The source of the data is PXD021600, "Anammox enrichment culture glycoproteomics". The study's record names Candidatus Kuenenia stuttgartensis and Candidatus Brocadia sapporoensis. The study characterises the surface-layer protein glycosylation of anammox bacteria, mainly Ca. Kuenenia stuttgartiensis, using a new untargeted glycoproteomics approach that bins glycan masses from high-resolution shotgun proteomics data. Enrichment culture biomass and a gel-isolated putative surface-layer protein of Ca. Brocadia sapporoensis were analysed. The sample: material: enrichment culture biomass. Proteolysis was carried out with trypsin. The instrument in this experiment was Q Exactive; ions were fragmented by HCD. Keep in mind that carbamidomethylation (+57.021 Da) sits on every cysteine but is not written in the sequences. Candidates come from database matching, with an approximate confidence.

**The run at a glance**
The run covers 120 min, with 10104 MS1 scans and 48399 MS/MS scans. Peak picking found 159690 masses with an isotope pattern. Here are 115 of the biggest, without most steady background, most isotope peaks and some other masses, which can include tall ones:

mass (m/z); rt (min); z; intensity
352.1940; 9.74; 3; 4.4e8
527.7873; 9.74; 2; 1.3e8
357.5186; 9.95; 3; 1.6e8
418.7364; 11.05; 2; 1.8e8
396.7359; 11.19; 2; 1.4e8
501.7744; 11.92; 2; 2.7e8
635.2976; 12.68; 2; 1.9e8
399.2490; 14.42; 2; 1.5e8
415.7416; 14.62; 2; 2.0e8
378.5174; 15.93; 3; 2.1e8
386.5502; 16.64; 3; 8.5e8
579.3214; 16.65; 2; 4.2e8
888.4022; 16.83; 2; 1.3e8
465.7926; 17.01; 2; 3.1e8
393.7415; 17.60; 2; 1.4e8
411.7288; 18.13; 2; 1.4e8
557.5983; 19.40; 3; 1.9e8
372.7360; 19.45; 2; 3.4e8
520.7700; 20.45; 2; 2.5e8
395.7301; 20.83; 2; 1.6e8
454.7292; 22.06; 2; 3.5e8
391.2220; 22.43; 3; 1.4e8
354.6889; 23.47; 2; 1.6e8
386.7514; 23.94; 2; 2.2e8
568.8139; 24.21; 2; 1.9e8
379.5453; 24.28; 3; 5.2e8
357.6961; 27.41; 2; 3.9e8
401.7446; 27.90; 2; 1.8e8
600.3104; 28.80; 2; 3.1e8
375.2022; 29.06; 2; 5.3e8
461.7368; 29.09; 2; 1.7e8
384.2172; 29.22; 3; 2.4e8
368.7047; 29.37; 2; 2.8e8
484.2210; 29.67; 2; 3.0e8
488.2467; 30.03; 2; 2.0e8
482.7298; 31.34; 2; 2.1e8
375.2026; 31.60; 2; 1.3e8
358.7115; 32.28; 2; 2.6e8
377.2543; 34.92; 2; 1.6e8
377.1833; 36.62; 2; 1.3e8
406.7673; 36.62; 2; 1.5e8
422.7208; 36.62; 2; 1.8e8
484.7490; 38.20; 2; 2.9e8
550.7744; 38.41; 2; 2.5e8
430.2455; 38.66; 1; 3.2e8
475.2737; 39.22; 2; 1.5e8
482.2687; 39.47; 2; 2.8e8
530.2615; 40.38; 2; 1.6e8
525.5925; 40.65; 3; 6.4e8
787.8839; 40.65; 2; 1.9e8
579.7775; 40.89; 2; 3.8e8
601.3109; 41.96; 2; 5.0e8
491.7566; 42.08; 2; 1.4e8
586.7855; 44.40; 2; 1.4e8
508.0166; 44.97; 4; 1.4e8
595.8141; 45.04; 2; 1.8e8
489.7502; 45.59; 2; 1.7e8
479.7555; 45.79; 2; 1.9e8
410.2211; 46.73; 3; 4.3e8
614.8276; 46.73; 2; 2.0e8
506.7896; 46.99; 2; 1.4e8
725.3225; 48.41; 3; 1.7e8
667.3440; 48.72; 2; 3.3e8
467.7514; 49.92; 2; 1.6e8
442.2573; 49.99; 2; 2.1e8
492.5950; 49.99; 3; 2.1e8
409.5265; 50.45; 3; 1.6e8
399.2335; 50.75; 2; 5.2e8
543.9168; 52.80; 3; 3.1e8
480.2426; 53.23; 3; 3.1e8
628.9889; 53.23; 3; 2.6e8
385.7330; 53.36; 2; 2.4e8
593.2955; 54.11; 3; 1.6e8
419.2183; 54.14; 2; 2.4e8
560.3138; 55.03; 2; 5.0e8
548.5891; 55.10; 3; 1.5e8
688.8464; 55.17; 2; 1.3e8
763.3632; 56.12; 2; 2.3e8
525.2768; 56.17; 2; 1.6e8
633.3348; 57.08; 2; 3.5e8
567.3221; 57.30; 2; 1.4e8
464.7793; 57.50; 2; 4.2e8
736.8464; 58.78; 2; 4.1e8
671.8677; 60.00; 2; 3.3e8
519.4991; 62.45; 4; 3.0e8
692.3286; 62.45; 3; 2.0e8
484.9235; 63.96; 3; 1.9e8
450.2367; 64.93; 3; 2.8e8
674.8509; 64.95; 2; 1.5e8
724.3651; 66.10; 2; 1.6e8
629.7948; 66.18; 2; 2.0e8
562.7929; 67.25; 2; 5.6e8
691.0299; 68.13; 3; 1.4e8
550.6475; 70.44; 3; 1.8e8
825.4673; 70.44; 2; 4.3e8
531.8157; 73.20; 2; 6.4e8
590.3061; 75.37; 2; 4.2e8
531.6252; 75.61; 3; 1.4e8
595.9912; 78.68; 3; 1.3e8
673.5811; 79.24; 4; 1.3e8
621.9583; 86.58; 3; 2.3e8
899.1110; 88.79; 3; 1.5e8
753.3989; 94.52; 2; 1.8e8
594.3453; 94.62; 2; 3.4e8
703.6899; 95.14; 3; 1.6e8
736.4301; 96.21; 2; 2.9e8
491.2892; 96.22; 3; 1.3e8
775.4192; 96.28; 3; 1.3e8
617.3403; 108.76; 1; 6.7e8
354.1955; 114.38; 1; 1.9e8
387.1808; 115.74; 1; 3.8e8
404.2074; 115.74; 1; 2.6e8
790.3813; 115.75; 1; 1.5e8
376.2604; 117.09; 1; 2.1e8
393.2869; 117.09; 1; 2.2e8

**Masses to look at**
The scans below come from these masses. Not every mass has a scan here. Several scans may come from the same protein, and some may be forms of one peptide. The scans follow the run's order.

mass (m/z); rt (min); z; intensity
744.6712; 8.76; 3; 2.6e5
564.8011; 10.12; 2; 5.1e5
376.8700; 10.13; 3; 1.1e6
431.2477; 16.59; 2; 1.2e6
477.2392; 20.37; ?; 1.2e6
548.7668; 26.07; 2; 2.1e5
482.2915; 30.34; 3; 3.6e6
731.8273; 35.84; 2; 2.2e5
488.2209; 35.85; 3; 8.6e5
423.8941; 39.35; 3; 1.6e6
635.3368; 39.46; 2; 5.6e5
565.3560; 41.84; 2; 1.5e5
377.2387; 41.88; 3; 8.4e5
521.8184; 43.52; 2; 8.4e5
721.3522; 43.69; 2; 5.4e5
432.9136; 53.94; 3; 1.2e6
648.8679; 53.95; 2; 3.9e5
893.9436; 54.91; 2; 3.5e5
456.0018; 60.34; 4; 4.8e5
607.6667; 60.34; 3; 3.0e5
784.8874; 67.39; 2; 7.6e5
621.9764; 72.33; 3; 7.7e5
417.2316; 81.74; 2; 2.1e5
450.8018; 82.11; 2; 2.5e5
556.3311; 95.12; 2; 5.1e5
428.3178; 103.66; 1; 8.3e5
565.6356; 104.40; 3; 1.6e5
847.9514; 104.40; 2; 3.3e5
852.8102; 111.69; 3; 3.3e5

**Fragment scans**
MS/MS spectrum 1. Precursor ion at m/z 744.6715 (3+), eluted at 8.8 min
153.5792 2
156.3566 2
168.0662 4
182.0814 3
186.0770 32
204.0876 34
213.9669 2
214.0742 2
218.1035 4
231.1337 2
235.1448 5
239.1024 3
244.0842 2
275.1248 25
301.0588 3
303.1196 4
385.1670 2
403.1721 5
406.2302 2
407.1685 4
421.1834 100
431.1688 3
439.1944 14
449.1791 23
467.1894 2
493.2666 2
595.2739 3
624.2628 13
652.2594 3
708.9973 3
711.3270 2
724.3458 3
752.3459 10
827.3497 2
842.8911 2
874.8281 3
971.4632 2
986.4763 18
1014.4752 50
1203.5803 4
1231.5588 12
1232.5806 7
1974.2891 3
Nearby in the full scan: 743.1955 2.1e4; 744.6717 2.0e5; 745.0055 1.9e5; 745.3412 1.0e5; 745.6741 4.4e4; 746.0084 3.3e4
Peak assignments: -
Ranked matches: no reliable match

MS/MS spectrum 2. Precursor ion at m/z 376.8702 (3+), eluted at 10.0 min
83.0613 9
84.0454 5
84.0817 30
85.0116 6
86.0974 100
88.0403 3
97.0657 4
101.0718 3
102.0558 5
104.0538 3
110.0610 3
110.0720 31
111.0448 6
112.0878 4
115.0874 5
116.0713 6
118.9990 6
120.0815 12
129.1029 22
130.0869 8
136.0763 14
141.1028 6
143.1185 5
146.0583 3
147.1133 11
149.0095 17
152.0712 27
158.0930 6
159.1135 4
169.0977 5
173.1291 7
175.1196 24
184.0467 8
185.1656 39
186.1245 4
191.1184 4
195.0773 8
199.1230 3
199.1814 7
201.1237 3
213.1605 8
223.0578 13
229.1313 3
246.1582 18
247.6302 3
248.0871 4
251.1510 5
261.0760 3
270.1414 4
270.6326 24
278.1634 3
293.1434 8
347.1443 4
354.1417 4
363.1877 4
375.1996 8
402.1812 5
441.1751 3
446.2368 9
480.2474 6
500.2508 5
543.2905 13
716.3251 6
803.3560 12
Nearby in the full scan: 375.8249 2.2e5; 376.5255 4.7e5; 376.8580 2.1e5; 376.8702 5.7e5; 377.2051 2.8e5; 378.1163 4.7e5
Peak assignments:
y1 +K 147.11
y3 +SE 363.19
y4 +H 500.25
y6 +SE 716.33
y7 +S 803.36
y7^2 402.18
b2 +VI 213.16
y1-H2O 129.10
y1-NH3 130.09
a2 185.17
SEH internal 354.14
SSEH internal 441.18
E-H2O immonium 84.05
K-NH3 immonium 84.08
L/I immonium 86.10
E immonium 102.06
H immonium 110.07
Ranked matches:
1. VILSSEHSEK	near certain, 99%
From: Putative assembly protein (KsCSTR_37230, Q1Q6A1, Kuenenia stuttgartiensis)

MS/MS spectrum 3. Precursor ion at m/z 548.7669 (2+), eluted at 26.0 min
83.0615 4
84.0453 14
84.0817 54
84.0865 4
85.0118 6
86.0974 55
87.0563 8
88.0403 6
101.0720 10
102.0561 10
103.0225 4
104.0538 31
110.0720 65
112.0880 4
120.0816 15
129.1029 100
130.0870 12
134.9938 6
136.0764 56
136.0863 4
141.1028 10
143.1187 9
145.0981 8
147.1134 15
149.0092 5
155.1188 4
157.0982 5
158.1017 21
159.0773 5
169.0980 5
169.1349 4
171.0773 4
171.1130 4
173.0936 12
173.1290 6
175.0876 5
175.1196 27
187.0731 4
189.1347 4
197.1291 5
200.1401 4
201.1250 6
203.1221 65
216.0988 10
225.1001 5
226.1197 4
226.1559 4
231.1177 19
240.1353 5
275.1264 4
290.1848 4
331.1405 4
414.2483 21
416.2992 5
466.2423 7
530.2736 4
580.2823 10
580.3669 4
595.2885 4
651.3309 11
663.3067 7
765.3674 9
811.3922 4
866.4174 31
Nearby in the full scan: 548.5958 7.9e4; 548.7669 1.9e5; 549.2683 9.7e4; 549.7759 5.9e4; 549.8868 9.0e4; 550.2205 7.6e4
Peak assignments:
y1 +R 175.12
y4 +GSF 466.24
y5 +N 580.28
y6 +A 651.33
y7 +N 765.37
y8 +T 866.42
b2 +MV 231.12
a2 203.12
N immonium 87.06
M immonium 104.05
R-NH3 immonium 112.09
F immonium 120.08
Ranked matches:
1. MVTNANGSFR	near certain, 99%
From: Putative assembly protein (KsCSTR_37230, Q1Q6A1, Kuenenia stuttgartiensis)

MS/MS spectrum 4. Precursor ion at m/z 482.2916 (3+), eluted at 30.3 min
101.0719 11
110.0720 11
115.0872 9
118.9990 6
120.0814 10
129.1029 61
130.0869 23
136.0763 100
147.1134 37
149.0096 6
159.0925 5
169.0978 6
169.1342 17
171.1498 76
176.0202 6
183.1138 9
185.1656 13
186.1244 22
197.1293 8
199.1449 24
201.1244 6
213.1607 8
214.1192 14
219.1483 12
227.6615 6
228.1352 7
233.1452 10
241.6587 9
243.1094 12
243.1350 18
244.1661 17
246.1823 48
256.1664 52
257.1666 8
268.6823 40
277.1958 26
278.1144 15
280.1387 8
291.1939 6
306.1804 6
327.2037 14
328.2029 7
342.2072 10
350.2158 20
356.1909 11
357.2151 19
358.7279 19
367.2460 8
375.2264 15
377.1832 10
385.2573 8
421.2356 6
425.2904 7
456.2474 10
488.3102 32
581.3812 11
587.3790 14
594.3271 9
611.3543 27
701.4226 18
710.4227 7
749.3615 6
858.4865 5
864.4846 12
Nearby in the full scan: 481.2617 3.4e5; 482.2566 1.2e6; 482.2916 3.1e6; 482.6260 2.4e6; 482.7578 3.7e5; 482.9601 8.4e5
Peak assignments:
y1 +K 147.11
b3 +KQK 385.26
b6 +N[Deamidated]IP 710.42
y1-H2O 129.10
y1-NH3 130.09
b3-H2O 367.25
Q immonium 101.07
F immonium 120.08
Ranked matches:
1. KQKN[Deamidated]IPFQISLK	long shot, 20%
2. VSTKLSEIIDIVK	long shot, 10%
More than one peptide fits the precursor and some of the fragments.
From: Putative assembly protein (KsCSTR_37230, Q1Q6A1, Kuenenia stuttgartiensis), if the peptide is right

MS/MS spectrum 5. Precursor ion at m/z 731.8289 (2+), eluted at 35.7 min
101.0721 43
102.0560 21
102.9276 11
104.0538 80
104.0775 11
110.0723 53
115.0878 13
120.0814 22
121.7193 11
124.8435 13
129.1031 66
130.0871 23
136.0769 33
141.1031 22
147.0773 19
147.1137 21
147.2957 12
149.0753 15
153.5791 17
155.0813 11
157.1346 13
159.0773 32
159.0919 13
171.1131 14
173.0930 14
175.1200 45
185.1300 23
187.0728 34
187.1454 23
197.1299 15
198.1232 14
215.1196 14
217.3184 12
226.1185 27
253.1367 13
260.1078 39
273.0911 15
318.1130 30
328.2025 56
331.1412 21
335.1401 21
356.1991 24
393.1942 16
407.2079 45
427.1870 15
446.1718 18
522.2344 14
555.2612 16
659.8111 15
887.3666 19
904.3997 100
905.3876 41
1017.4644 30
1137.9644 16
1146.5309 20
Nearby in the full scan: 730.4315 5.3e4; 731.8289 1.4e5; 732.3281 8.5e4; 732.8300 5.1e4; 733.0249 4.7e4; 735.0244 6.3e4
Peak assignments:
y1 +R 175.12
y3 +MT 407.21
y4 +D 522.23
y8 904.40
b2 +DA 187.07
b3 +M 318.11
b4 +Q 446.17
y8-NH3 887.37
a2 159.08
Q immonium 101.07
M immonium 104.05
H immonium 110.07
Ranked matches:
1. DAMQISGHTDMTR	very likely, 90%
From: Putative assembly protein (KsCSTR_37230, Q1Q6A1, Kuenenia stuttgartiensis)

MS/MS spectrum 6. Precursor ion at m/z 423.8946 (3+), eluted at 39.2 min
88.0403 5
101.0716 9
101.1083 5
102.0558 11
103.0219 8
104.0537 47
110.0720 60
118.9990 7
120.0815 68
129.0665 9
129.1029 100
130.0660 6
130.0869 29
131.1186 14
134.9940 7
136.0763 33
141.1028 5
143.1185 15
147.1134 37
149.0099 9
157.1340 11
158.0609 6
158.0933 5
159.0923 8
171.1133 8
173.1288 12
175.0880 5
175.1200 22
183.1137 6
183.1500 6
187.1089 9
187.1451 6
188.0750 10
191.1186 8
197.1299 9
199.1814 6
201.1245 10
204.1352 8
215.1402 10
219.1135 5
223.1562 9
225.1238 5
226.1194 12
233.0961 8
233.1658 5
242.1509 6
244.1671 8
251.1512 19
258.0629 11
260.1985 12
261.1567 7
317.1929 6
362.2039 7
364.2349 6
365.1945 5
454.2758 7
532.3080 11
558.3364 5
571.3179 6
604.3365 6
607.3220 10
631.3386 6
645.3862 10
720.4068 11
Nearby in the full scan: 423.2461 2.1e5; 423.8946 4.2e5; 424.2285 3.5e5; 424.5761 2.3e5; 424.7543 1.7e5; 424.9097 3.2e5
Peak assignments:
y1 +K 147.11
y2 +N 261.16
y3 +T 362.20
y5 +GI 532.31
y6 +I 645.39
y1-H2O 129.10
y1-NH3 130.09
a2 233.10
LNH internal 365.19
K immonium 101.11
E immonium 102.06
M immonium 104.05
H immonium 110.07
Ranked matches:
1. MELNHIGITNK	near certain, 98%
From: Putative methylmalonyl-CoA epimerase (KsCSTR_31990, Q1Q4U2, Kuenenia stuttgartiensis)

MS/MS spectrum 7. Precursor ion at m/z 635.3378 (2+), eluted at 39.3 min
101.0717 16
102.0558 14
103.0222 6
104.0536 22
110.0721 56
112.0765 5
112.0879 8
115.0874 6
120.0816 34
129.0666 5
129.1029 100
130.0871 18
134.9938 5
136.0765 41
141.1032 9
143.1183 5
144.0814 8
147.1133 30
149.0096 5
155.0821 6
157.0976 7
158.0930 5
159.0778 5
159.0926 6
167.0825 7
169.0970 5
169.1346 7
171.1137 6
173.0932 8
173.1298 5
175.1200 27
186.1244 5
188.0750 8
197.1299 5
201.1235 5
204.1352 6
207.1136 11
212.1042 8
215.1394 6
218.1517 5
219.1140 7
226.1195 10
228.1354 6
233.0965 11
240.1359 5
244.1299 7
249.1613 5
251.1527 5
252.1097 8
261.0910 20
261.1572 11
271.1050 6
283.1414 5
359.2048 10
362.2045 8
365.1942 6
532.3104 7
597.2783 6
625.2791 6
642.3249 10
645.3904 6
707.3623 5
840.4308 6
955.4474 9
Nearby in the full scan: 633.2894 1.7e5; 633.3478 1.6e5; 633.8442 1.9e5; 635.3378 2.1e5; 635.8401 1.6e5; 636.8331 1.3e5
Same neutral mass as scan 6, in a different charge state and at about the same time. The peaks in common include that scan's y1, y2, y3, y5 and y6.
Peak assignments:
y1 +K 147.11
y2 +N 261.16
y3 +T 362.20
y5 +GI 532.31
y6 +I 645.39
b2 +ME 261.09
b5 +LNH 625.28
y1-H2O 129.10
y1-NH3 130.09
y2-NH3 244.13
a2 233.10
LNH internal 365.19
E immonium 102.06
M immonium 104.05
H immonium 110.07
Ranked matches:
1. MELNHIGITNK	near certain, 99%
From: Putative methylmalonyl-CoA epimerase (KsCSTR_31990, Q1Q4U2, Kuenenia stuttgartiensis)

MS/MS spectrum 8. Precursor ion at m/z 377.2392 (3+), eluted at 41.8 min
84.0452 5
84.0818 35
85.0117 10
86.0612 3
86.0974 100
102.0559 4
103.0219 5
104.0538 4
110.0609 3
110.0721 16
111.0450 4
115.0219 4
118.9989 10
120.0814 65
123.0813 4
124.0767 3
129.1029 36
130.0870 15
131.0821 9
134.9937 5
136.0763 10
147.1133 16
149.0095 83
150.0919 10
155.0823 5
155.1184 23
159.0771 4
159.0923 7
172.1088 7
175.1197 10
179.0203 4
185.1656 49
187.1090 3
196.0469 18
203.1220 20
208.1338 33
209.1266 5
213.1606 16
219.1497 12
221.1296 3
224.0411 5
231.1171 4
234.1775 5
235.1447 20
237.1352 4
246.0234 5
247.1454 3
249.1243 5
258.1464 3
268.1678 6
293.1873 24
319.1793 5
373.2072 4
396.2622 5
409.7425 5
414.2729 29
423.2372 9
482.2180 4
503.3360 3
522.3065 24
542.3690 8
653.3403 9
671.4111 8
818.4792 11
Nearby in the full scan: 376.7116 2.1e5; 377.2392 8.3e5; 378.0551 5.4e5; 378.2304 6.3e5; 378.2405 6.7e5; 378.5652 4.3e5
Peak assignments:
y1 +K 147.11
y4 +PGI 414.27
y5 +K 542.37
y6 +E 671.41
y7 +F 818.48
y7^2 409.74
b2 +VL 213.16
y1-H2O 129.10
y1-NH3 130.09
y4-H2O 396.26
a2 185.17
PGI internal 268.17
E-H2O immonium 84.05
K-NH3 immonium 84.08
L/I immonium 86.10
E immonium 102.06
F immonium 120.08
Ranked matches:
1. VLVFEKPGIK	near certain, 99%
From: Putative methylmalonyl-CoA epimerase (KsCSTR_31990, Q1Q4U2, Kuenenia stuttgartiensis)

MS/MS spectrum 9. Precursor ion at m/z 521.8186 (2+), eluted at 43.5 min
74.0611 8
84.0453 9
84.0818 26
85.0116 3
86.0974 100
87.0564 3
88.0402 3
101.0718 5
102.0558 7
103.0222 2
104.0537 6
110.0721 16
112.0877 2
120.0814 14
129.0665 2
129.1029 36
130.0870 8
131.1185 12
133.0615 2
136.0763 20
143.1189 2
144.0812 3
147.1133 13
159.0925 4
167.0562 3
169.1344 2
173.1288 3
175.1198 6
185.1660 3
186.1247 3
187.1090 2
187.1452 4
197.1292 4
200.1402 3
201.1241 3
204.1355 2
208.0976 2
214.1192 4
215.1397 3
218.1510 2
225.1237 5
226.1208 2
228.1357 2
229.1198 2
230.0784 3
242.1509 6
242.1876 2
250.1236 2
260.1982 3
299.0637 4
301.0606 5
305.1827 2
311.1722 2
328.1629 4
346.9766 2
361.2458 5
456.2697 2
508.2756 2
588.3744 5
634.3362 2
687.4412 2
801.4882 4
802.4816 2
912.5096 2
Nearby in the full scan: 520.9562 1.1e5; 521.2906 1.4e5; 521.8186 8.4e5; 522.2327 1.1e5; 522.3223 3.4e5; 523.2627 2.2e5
Peak assignments:
y1 +K 147.11
y2 +L 260.20
y3 +T 361.25
y5 +NI 588.37
y6 +V 687.44
y7 +N 801.49
b2 +IQ 242.15
y1-H2O 129.10
y1-NH3 130.09
y2-H2O 242.19
y8-H2O^2 456.27
b2-NH3 225.12
NVN internal 328.16
T immonium 74.06
Q-NH3 immonium 84.05
K-NH3 immonium 84.08
L/I immonium 86.10
N immonium 87.06
Q immonium 101.07
Ranked matches:
1. IQNVNITLK	near certain, 99%
From: Putative assembly protein (KsCSTR_37230, Q1Q6A1, Kuenenia stuttgartiensis)

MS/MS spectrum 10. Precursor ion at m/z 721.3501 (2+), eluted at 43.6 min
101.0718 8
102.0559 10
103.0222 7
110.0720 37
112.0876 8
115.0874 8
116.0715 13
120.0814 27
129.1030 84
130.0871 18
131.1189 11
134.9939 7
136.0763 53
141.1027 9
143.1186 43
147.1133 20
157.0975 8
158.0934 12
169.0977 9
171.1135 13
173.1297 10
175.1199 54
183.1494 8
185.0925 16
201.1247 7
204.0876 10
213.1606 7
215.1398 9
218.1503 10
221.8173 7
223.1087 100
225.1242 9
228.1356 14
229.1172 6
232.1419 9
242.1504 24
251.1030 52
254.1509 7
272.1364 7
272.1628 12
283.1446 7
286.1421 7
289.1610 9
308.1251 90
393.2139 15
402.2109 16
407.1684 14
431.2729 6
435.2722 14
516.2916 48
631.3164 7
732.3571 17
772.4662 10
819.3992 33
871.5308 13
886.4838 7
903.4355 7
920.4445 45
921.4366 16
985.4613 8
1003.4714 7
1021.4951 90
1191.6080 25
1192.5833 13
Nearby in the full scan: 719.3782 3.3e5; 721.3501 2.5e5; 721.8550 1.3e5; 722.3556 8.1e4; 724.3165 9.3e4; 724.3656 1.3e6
Peak assignments:
y1 +R 175.12
y2 +N 289.16
y4 +NI 516.29
y5 +D 631.32
y6 +T 732.36
y7 +S 819.40
y8 +T 920.44
y9 +T 1021.50
y11 +GI 1191.61
b2 +SY 251.10
b3 +G 308.13
y1-NH3 158.09
y2-NH3 272.14
y9-H2O 1003.47
a2 223.11
GI-CO internal 143.12
GI internal 171.11
IT internal 215.14
NI internal 228.14
GIT-H2O internal 254.15
GIT internal 272.16
R-NH3 immonium 112.09
Y immonium 136.08
Ranked matches:
1. SYGITTSTDNINR	near certain, 99%
From: 7 transmembrane helices usually fused to an inactive transglutaminase domain-containing protein (KSMBR1_00156, A0A2C9CAE9, Kuenenia stuttgartiensis)

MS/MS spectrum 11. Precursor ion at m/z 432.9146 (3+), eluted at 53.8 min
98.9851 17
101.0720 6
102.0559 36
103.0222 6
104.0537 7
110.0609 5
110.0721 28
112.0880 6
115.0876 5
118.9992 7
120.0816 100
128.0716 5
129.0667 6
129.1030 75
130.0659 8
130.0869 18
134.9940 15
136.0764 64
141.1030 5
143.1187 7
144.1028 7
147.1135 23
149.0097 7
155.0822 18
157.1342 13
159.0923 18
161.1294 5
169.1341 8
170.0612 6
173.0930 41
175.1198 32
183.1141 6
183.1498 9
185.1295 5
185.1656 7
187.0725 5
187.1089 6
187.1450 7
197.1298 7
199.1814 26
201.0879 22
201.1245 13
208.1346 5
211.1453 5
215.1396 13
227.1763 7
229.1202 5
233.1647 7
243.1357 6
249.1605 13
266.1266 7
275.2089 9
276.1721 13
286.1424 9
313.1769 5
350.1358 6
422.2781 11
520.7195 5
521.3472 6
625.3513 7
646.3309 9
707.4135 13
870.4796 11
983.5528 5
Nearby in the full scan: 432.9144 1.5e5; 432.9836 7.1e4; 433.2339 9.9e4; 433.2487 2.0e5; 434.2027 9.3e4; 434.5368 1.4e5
Peak assignments:
y1 +K 147.11
y2 +K 275.21
y3 +F 422.28
y4 +V 521.35
y6 +GE 707.41
y7 +Y 870.48
y8 +L 983.55
b2 +AE 201.09
y1-H2O 129.10
y1-NH3 130.09
a2 173.09
GEV internal 286.14
YGE internal 350.14
E immonium 102.06
F immonium 120.08
Y immonium 136.08
Ranked matches:
1. AEILYGEVFKK	near certain, 99%
From: Putative assembly protein (KsCSTR_37230, Q1Q6A1, Kuenenia stuttgartiensis)

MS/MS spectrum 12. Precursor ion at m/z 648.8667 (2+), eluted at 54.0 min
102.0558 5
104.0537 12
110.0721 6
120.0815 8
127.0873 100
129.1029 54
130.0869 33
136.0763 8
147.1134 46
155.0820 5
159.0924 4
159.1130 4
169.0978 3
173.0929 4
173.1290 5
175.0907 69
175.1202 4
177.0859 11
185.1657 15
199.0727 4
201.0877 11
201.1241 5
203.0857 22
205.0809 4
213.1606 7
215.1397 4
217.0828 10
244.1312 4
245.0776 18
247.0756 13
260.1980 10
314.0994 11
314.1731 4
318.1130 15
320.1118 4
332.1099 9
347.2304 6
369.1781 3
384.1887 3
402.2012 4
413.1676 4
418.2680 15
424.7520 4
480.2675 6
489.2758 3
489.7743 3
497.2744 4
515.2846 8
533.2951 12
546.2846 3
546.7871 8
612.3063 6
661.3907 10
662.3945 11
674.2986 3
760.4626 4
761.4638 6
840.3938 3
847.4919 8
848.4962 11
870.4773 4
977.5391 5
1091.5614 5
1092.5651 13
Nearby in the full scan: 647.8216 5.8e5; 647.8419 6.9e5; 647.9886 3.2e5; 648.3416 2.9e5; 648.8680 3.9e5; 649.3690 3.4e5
Same neutral mass as scan 11, in a different charge state and at about the same time. The peaks in common include that scan's b2, y1 and y7.
Peak assignments:
y1 +K 147.11
y7 870.48
b2 +AE 201.09
b3 +I 314.17
y1-H2O 129.10
y1-NH3 130.09
a2 173.09
E immonium 102.06
F immonium 120.08
Y immonium 136.08
Ranked matches:
1. AEILYGEVFKK	very likely, 90%
From: Putative assembly protein (KsCSTR_37230, Q1Q6A1, Kuenenia stuttgartiensis)

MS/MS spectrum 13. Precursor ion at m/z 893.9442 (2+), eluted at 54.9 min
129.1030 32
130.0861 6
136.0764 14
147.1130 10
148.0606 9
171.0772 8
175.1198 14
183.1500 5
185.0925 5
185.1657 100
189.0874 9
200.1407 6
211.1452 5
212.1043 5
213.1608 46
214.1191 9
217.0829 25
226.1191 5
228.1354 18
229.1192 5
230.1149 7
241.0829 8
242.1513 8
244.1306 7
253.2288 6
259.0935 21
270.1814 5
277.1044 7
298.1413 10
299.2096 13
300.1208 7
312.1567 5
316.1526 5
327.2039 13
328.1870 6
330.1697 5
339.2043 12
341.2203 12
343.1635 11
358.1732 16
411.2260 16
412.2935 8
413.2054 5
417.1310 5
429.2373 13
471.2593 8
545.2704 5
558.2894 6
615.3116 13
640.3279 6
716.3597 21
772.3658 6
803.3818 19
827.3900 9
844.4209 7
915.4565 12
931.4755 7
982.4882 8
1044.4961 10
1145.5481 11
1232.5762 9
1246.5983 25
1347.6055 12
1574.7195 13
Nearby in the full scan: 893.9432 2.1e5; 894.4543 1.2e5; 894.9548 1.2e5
Peak assignments:
y1 +E 148.06
y2 +E 277.10
y7 803.38
y8 +K 931.48
y11 +GED 1232.58
y12 +D 1347.61
y15 +GGI 1574.72
b2 +LV 213.16
b3 +G 270.18
b4 +G 327.20
y2-H2O 259.09
a2 185.17
a4 299.21
VGG internal 214.12
GGI internal 228.14
PLQ internal 339.20
GGID internal 343.16
Ranked matches:
1. LVGGIDGEDKPLQTSEE	near certain, 99%
From: Pseudouridine synthase RsuA/RluA-like domain-containing protein (truC_1, A0A2C9CB49, Kuenenia stuttgartiensis)

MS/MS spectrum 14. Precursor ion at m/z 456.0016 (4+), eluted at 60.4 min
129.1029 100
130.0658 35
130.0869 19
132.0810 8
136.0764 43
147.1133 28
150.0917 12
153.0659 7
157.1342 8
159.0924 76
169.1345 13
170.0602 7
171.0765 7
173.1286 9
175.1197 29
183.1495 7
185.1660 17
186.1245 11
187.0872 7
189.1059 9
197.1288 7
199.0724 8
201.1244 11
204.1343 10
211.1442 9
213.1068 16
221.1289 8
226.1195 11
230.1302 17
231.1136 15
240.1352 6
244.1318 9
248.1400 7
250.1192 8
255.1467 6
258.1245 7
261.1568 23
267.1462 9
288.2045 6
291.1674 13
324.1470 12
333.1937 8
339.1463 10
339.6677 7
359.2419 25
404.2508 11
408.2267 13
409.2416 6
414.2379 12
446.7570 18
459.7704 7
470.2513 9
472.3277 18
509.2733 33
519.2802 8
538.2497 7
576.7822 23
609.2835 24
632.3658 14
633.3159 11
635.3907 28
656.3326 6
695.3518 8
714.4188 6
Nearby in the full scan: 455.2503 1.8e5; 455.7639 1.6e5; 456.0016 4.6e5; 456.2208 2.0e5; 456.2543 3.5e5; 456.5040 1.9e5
Peak assignments:
y1 +K 147.11
y2 +G 204.13
y3 +S 291.17
y4 +L 404.25
y5 +D 519.28
y6 +L 632.37
y8^2 +GK 409.24
y9^2 +T 459.77
b4 414.24
y1-H2O 129.10
y1-NH3 130.09
y2-H2O 186.12
Ranked matches:
1. LKGDINFDTGKLDLSGK	very likely, 90%
From: Putative assembly protein (KsCSTR_37230, Q1Q6A1, Kuenenia stuttgartiensis)

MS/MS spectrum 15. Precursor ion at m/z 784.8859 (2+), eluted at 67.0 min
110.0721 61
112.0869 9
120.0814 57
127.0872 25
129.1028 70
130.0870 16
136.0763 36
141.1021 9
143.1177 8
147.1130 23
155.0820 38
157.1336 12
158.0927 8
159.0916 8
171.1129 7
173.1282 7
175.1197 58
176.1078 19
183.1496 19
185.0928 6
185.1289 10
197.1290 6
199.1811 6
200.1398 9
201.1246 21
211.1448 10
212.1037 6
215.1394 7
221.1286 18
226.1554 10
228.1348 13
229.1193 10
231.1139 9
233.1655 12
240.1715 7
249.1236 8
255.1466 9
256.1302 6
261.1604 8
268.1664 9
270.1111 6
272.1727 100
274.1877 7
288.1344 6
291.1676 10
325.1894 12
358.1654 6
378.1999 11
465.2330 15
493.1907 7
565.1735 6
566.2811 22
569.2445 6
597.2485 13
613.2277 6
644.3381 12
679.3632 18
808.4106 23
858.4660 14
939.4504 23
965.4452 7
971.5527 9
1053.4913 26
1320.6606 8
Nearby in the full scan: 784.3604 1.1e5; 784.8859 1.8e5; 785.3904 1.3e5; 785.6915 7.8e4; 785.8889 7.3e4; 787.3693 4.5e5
Peak assignments:
y1 +K 147.11
y3 +GS 291.17
y4 +S 378.20
y5 +S 465.23
y6 +T 566.28
y7 +I 679.36
y8 +E 808.41
y9 +M 939.45
y10 +N 1053.49
y13 +GPL 1320.66
b2 +FT 249.12
y1-H2O 129.10
y1-NH3 130.09
b2-H2O 231.11
b3-H2O 288.13
a2 221.13
TGP internal 256.13
GPL internal 268.17
PLN internal 325.19
F immonium 120.08
Ranked matches:
1. FTGPLNMEITSSGSK	near certain, 99%
From: Putative assembly protein (KsCSTR_37230, Q1Q6A1, Kuenenia stuttgartiensis)

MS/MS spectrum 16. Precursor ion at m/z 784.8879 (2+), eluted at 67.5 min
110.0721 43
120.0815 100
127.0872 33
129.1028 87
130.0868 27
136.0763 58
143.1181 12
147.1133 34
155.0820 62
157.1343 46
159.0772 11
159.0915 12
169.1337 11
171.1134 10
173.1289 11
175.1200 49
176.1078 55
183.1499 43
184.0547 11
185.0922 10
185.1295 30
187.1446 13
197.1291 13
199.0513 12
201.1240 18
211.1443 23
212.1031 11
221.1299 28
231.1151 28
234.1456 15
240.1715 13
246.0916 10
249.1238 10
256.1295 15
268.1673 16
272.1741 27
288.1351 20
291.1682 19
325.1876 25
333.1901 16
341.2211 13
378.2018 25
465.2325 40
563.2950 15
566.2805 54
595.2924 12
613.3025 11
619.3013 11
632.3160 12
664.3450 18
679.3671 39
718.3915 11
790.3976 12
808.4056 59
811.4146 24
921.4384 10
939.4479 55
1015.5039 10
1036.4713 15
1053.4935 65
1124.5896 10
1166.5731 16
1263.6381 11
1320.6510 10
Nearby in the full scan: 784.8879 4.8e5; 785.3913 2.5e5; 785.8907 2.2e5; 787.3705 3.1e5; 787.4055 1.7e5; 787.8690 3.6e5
Same precursor as scan 15 and at about the same time. Recurring here: scan 15's y4, y5, y6, y7, y8, y9, y10 and y13.
Peak assignments:
y1 +K 147.11
y2 +S 234.15
y3 +G 291.17
y4 +S 378.20
y5 +S 465.23
y6 +T 566.28
y7 +I 679.37
y8 +E 808.41
y9 +M 939.45
y10 +N 1053.49
y11 +L 1166.57
y12 +P 1263.64
y12^2 632.32
y13 +G 1320.65
b2 +FT 249.12
y1-H2O 129.10
y1-NH3 130.09
y8-H2O 790.40
y9-H2O 921.44
y10-NH3 1036.47
b2-H2O 231.12
b3-H2O 288.14
b6-NH3 613.30
a2 221.13
GP-CO internal 127.09
GP internal 155.08
TG internal 159.08
PL-CO internal 183.15
PL internal 211.14
NM internal 246.09
TGP internal 256.13
GPL internal 268.17
PLN internal 325.19
F immonium 120.08
Ranked matches:
1. FTGPLNMEITSSGSK	near certain, 99%
From: Putative assembly protein (KsCSTR_37230, Q1Q6A1, Kuenenia stuttgartiensis)

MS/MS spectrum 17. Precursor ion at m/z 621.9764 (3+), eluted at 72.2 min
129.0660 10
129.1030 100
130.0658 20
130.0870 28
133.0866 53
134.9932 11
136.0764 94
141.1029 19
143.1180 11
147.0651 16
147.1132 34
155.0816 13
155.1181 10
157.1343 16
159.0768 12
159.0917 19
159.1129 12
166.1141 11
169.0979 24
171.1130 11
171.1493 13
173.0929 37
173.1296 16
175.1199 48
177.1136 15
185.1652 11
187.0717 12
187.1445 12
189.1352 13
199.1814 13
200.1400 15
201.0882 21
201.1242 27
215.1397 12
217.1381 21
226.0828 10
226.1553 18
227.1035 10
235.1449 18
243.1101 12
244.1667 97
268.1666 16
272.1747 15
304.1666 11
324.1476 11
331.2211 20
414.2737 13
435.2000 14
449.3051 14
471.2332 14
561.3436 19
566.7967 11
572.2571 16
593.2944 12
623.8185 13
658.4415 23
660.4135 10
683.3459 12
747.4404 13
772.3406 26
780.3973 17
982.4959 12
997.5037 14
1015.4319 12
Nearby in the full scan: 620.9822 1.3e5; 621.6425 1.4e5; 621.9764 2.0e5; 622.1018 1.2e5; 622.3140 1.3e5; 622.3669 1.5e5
Peak assignments:
y1 +K 147.11
y2 +P 244.17
y4 +GL 414.27
y5 +F 561.34
y6 +V 660.41
y7 +S 747.44
b2 +AE 201.09
b4 +NR 471.23
b6 +WD 772.34
b8 +QD 1015.43
y1-H2O 129.10
y1-NH3 130.09
y2-H2O 226.16
a2 173.09
GLP internal 268.17
VFG internal 304.17
NRWD internal 572.26
W immonium 159.09
Ranked matches:
1. AENRWDQDTSVFGLPK via the M+1 peak	near certain, 99%
From: Small basic protein (KsCSTR_43080, Q1PX68, Kuenenia stuttgartiensis)

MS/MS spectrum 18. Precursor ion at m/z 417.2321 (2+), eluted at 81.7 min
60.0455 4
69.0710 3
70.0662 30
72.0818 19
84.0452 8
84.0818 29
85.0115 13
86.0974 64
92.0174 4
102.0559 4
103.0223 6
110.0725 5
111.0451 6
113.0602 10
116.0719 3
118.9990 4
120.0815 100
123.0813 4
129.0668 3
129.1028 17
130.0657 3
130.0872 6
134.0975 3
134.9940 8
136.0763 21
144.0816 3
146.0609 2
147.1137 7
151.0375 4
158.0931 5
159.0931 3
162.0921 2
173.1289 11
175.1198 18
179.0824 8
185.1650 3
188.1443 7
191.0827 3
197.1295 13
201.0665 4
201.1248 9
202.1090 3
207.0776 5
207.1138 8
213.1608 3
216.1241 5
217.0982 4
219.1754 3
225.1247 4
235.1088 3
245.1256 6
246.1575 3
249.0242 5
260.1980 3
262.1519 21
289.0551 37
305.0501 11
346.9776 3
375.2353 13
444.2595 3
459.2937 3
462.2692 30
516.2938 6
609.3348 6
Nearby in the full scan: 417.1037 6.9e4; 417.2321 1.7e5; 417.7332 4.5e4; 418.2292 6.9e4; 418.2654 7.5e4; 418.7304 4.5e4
Peak assignments:
y1 +R 175.12
y2 +S 262.15
y3 +L 375.24
y4 +S 462.27
y5 +F 609.33
b2 +[Gln->pyro-Glu]-QL 225.12
y1-NH3 158.09
y2-NH3 245.13
y4-H2O 444.26
b2-H2O 207.11
a1 84.05
a2 197.13
SL-CO internal 173.13
SL internal 201.12
FS-H2O internal 217.10
FS internal 235.11
S immonium 60.05
L/I immonium 86.10
F immonium 120.08
Ranked matches:
1. [Gln->pyro-Glu]-QLFSLSR	very likely, 85%
From: Putative methylmalonyl-CoA epimerase (KsCSTR_31990, Q1Q4U2, Kuenenia stuttgartiensis)

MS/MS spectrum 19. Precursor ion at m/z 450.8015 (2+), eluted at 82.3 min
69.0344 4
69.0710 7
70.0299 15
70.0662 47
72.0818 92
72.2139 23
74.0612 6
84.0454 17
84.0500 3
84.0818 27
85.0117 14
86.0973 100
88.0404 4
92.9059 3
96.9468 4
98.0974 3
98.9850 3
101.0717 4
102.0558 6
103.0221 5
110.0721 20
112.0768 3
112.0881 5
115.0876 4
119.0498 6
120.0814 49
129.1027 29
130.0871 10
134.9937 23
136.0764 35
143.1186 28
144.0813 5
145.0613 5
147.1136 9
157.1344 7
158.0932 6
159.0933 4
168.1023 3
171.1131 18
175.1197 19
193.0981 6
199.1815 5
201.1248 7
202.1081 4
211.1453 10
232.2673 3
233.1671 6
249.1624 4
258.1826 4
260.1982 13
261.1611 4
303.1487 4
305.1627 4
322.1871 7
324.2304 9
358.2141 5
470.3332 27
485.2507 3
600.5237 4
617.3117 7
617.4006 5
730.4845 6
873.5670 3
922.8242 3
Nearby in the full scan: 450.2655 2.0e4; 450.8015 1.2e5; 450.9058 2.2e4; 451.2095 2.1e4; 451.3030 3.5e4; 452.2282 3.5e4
Peak assignments:
y1 +K 147.11
y2 +L 260.20
y4 +PL 470.33
y5 +F 617.40
y6 +L 730.48
b2 +VA 171.11
y1-H2O 129.10
y1-NH3 130.09
a2 143.12
PL internal 211.15
LF-CO internal 233.17
LF internal 261.16
PLL internal 324.23
LFP internal 358.21
P immonium 70.07
V immonium 72.08
K-NH3 immonium 84.08
L/I immonium 86.10
F immonium 120.08
Ranked matches:
1. VALFPLLK	likely, 75%
From: Putative assembly protein (KsCSTR_37230, Q1Q6A1, Kuenenia stuttgartiensis), if the peptide is right

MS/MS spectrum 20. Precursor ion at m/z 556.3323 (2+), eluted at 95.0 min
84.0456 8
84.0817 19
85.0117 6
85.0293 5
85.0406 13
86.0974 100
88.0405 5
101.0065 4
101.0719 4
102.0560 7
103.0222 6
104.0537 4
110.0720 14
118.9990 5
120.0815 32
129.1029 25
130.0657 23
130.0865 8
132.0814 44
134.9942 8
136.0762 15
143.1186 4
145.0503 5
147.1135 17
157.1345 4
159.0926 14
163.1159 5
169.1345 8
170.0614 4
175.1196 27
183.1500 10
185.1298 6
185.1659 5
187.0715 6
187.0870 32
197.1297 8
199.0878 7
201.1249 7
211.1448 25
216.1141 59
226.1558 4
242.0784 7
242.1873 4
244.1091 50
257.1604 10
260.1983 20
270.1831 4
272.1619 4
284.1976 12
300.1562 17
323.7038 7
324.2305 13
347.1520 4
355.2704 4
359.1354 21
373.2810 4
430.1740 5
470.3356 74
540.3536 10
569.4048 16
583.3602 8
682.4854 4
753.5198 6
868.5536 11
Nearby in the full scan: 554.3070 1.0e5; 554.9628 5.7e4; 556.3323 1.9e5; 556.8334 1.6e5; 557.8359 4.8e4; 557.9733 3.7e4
Peak assignments:
y1 +K 147.11
y2 +L 260.20
y3 +L 373.28
y4 +P 470.34
y5 +V 569.40
y6 +I 682.49
y7 +A 753.52
y8 +D 868.55
b2 +GW 244.11
b3 +D 359.14
b4 +A 430.17
y1-H2O 129.10
y1-NH3 130.09
y2-H2O 242.19
y3-H2O 355.27
a2 216.11
AI-CO internal 157.13
VP-CO internal 169.13
PL-CO internal 183.15
AI internal 185.13
DA internal 187.07
VP internal 197.13
PL internal 211.14
AIV internal 284.20
DAI internal 300.16
PLL internal 324.23
K-NH3 immonium 84.08
L/I immonium 86.10
D immonium 88.04
W immonium 159.09
Ranked matches:
1. GWDAIVPLLK	near certain, 99%
From: Putative assembly protein (KsCSTR_37230, Q1Q6A1, Kuenenia stuttgartiensis)

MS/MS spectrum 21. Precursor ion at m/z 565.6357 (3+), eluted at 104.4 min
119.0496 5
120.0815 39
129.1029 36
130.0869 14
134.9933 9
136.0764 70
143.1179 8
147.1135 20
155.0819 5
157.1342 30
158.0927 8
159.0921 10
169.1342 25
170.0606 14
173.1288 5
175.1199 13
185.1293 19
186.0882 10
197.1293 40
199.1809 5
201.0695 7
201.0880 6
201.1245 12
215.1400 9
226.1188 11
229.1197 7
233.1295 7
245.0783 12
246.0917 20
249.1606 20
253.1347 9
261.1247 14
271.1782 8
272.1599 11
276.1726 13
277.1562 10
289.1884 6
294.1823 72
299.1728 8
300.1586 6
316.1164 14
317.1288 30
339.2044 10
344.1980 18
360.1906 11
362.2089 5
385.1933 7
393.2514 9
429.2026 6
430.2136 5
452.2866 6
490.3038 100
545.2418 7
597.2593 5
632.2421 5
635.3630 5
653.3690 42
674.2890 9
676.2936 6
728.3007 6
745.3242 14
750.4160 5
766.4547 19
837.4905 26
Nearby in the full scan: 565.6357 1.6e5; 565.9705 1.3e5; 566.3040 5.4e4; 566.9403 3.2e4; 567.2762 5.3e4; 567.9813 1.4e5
Peak assignments:
y1 +K 147.11
y2 +F 294.18
y3 +V 393.25
y3^2 197.13
y4 +P 490.30
y5 +Y 653.37
y6 +L 766.45
y7 +A 837.49
b2 +MN 246.09
b3 +A 317.13
b4 +L 430.21
b5 +D 545.24
b6 +E 674.29
b7 +A 745.32
y1-H2O 129.10
y1-NH3 130.09
y2-H2O 276.17
y2-NH3 277.16
b7-NH3 728.30
AL-CO internal 157.13
NA-CO internal 158.09
AL internal 185.13
NA internal 186.09
EA internal 201.09
LD-CO internal 201.12
LD internal 229.12
YP-CO internal 233.13
DE internal 245.08
YP internal 261.12
NAL internal 299.17
ALD internal 300.16
DEA internal 316.12
PVF internal 344.20
YPV internal 360.19
ALDE internal 429.20
F immonium 120.08
Y immonium 136.08
Ranked matches:
1. MNALDEALALYPVFK	near certain, 99%
From: Putative assembly protein (KsCSTR_37230, Q1Q6A1, Kuenenia stuttgartiensis)

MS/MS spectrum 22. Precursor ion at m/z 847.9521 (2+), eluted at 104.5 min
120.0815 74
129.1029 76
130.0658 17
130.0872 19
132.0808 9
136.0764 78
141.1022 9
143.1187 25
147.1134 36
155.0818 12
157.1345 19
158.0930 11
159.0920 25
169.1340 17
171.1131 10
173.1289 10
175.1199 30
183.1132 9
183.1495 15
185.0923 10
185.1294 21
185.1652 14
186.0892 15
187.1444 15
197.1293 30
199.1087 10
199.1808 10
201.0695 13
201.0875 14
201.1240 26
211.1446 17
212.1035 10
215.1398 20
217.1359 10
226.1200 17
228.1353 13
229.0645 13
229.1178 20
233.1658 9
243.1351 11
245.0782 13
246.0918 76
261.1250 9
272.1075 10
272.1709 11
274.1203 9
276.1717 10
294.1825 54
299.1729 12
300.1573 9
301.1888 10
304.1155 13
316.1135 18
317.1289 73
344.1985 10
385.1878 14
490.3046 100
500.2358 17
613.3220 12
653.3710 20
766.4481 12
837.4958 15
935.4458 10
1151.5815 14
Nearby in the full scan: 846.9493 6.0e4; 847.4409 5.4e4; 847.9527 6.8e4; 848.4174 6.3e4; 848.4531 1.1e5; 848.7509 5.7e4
Same neutral mass as scan 21, at another charge and at about the same time. Recurring here: scan 21's b2, b3, y1, y2, y4, y5, y6 and y7.
Peak assignments:
y1 +K 147.11
y2 +F 294.18
y4 +PV 490.30
y5 +Y 653.37
y6 +L 766.45
y7 +A 837.50
b2 +MN 246.09
b3 +A 317.13
y1-H2O 129.10
y1-NH3 130.09
y2-H2O 276.17
b2-NH3 229.06
AL-CO internal 157.13
NA-CO internal 158.09
PV-CO internal 169.13
AL internal 185.13
NA internal 186.09
PV internal 197.13
EA internal 201.09
LD-CO internal 201.12
LD internal 229.12
DE internal 245.08
YP internal 261.13
NAL internal 299.17
ALD internal 300.16
DEA internal 316.11
PVF internal 344.20
F immonium 120.08
Y immonium 136.08
Ranked matches:
1. MNALDEALALYPVFK	near certain, 99%
From: Putative assembly protein (KsCSTR_37230, Q1Q6A1, Kuenenia stuttgartiensis)

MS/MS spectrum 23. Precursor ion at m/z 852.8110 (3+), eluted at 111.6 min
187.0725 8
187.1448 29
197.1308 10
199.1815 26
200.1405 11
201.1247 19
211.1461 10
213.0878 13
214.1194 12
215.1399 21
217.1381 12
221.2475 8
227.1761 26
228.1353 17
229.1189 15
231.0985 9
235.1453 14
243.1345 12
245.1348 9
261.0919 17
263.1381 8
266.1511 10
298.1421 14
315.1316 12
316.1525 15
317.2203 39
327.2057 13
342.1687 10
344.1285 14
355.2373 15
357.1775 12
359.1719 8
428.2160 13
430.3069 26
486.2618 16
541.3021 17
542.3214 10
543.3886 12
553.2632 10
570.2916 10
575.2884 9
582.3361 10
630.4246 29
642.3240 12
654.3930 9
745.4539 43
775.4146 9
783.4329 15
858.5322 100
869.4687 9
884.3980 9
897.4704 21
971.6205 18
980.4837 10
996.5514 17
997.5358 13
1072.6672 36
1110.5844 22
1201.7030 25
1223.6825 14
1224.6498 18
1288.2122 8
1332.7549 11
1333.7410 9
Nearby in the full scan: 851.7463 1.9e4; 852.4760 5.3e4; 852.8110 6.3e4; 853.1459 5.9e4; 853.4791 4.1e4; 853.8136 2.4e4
Peak assignments:
y3 +GIK 317.22
y4 +L 430.31
y5 +L 543.39
y6 +S 630.42
y7 +D 745.45
y8 +I 858.53
y9 +I 971.62
y10 +T 1072.67
y11 +E 1201.70
y12 +M 1332.75
b2 +LL 227.18
b3 +Q 355.24
b5 +GE 541.30
b6 +I 654.39
b7 +E 783.43
b8 +N 897.47
b9 +V 996.55
b10 +N 1110.58
b11 +L 1223.68
a2 199.18
GE internal 187.07
TI-CO internal 187.14
TI-H2O internal 197.13
NL-CO internal 200.14
SL internal 201.12
ET-H2O internal 213.09
NV internal 214.12
TI internal 215.14
LM-CO internal 217.14
NL internal 228.14
ID internal 229.12
ET internal 231.10
EI internal 243.13
LM internal 245.13
ME internal 261.09
IDS-H2O internal 298.14
QGE internal 315.13
IDS internal 316.15
VNL internal 327.21
IEN internal 357.18
LQGE internal 428.22
Ranked matches:
1. LLQGEIENVNLMETIIDSLLGIK via the M+1 peak	near certain, 99%
From: Putative assembly protein (KsCSTR_37230, Q1Q6A1, Kuenenia stuttgartiensis)

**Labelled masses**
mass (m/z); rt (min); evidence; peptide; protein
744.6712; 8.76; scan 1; unknown; -
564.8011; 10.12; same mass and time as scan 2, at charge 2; VILSSEHSEK; Putative assembly protein (Q1Q6A1)
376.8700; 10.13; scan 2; VILSSEHSEK; Putative assembly protein (Q1Q6A1)
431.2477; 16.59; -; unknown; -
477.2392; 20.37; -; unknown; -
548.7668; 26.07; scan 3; MVTNANGSFR; Putative assembly protein (Q1Q6A1)
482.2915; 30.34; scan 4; KQKN[Deamidated]IPFQISLK (only a guess); Putative assembly protein (Q1Q6A1), if the peptide is right
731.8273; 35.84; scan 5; DAMQISGHTDMTR; Putative assembly protein (Q1Q6A1)
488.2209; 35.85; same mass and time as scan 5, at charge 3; DAMQISGHTDMTR; Putative assembly protein (Q1Q6A1)
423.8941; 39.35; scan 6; MELNHIGITNK; Putative methylmalonyl-CoA epimerase (Q1Q4U2)
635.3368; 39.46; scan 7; MELNHIGITNK; Putative methylmalonyl-CoA epimerase (Q1Q4U2)
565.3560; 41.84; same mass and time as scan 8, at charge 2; VLVFEKPGIK; Putative methylmalonyl-CoA epimerase (Q1Q4U2)
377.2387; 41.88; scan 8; VLVFEKPGIK; Putative methylmalonyl-CoA epimerase (Q1Q4U2)
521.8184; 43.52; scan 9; IQNVNITLK; Putative assembly protein (Q1Q6A1)
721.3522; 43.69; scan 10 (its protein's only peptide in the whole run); SYGITTSTDNINR; 7 transmembrane helices usually fused to an inactive transglutaminase domain-containing protein (A0A2C9CAE9) (rests on one peptide)
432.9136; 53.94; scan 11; AEILYGEVFKK; Putative assembly protein (Q1Q6A1)
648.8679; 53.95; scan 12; AEILYGEVFKK; Putative assembly protein (Q1Q6A1)
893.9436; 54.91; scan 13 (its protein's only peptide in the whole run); LVGGIDGEDKPLQTSEE; Pseudouridine synthase RsuA/RluA-like domain-containing protein (A0A2C9CB49) (rests on one peptide)
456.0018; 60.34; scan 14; LKGDINFDTGKLDLSGK; Putative assembly protein (Q1Q6A1)
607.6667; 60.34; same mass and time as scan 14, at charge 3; LKGDINFDTGKLDLSGK; Putative assembly protein (Q1Q6A1)
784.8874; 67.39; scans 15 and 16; FTGPLNMEITSSGSK; Putative assembly protein (Q1Q6A1)
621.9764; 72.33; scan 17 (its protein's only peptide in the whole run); AENRWDQDTSVFGLPK via the M+1 peak; Small basic protein (Q1PX68) (rests on one peptide)
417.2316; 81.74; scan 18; [Gln->pyro-Glu]-QLFSLSR; Putative methylmalonyl-CoA epimerase (Q1Q4U2)
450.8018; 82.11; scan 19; VALFPLLK (uncertain); Putative assembly protein (Q1Q6A1), if the peptide is right
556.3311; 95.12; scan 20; GWDAIVPLLK; Putative assembly protein (Q1Q6A1)
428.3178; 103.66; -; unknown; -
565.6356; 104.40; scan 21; MNALDEALALYPVFK; Putative assembly protein (Q1Q6A1)
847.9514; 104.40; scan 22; MNALDEALALYPVFK; Putative assembly protein (Q1Q6A1)
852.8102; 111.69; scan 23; LLQGEIENVNLMETIIDSLLGIK via the M+1 peak; Putative assembly protein (Q1Q6A1)

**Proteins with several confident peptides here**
- Scans 2, 3, 5, 9, 11, 12, 14, 15, 16, 20, 21, 22 and 23: 10 peptides of Putative assembly protein (KsCSTR_37230, Q1Q6A1, Kuenenia stuttgartiensis). These scans cover residues 313-321, 370-384, 393-431, 491-500, 675-707 and 764-790 of its 868 residues. Scans 4 and 19 may belong here too.
- Scans 6, 7, 8 and 18: 3 peptides of Putative methylmalonyl-CoA epimerase (KsCSTR_31990, Q1Q4U2, Kuenenia stuttgartiensis). These scans cover residues 1-11, 41-47 and 51-60 of its 127 residues.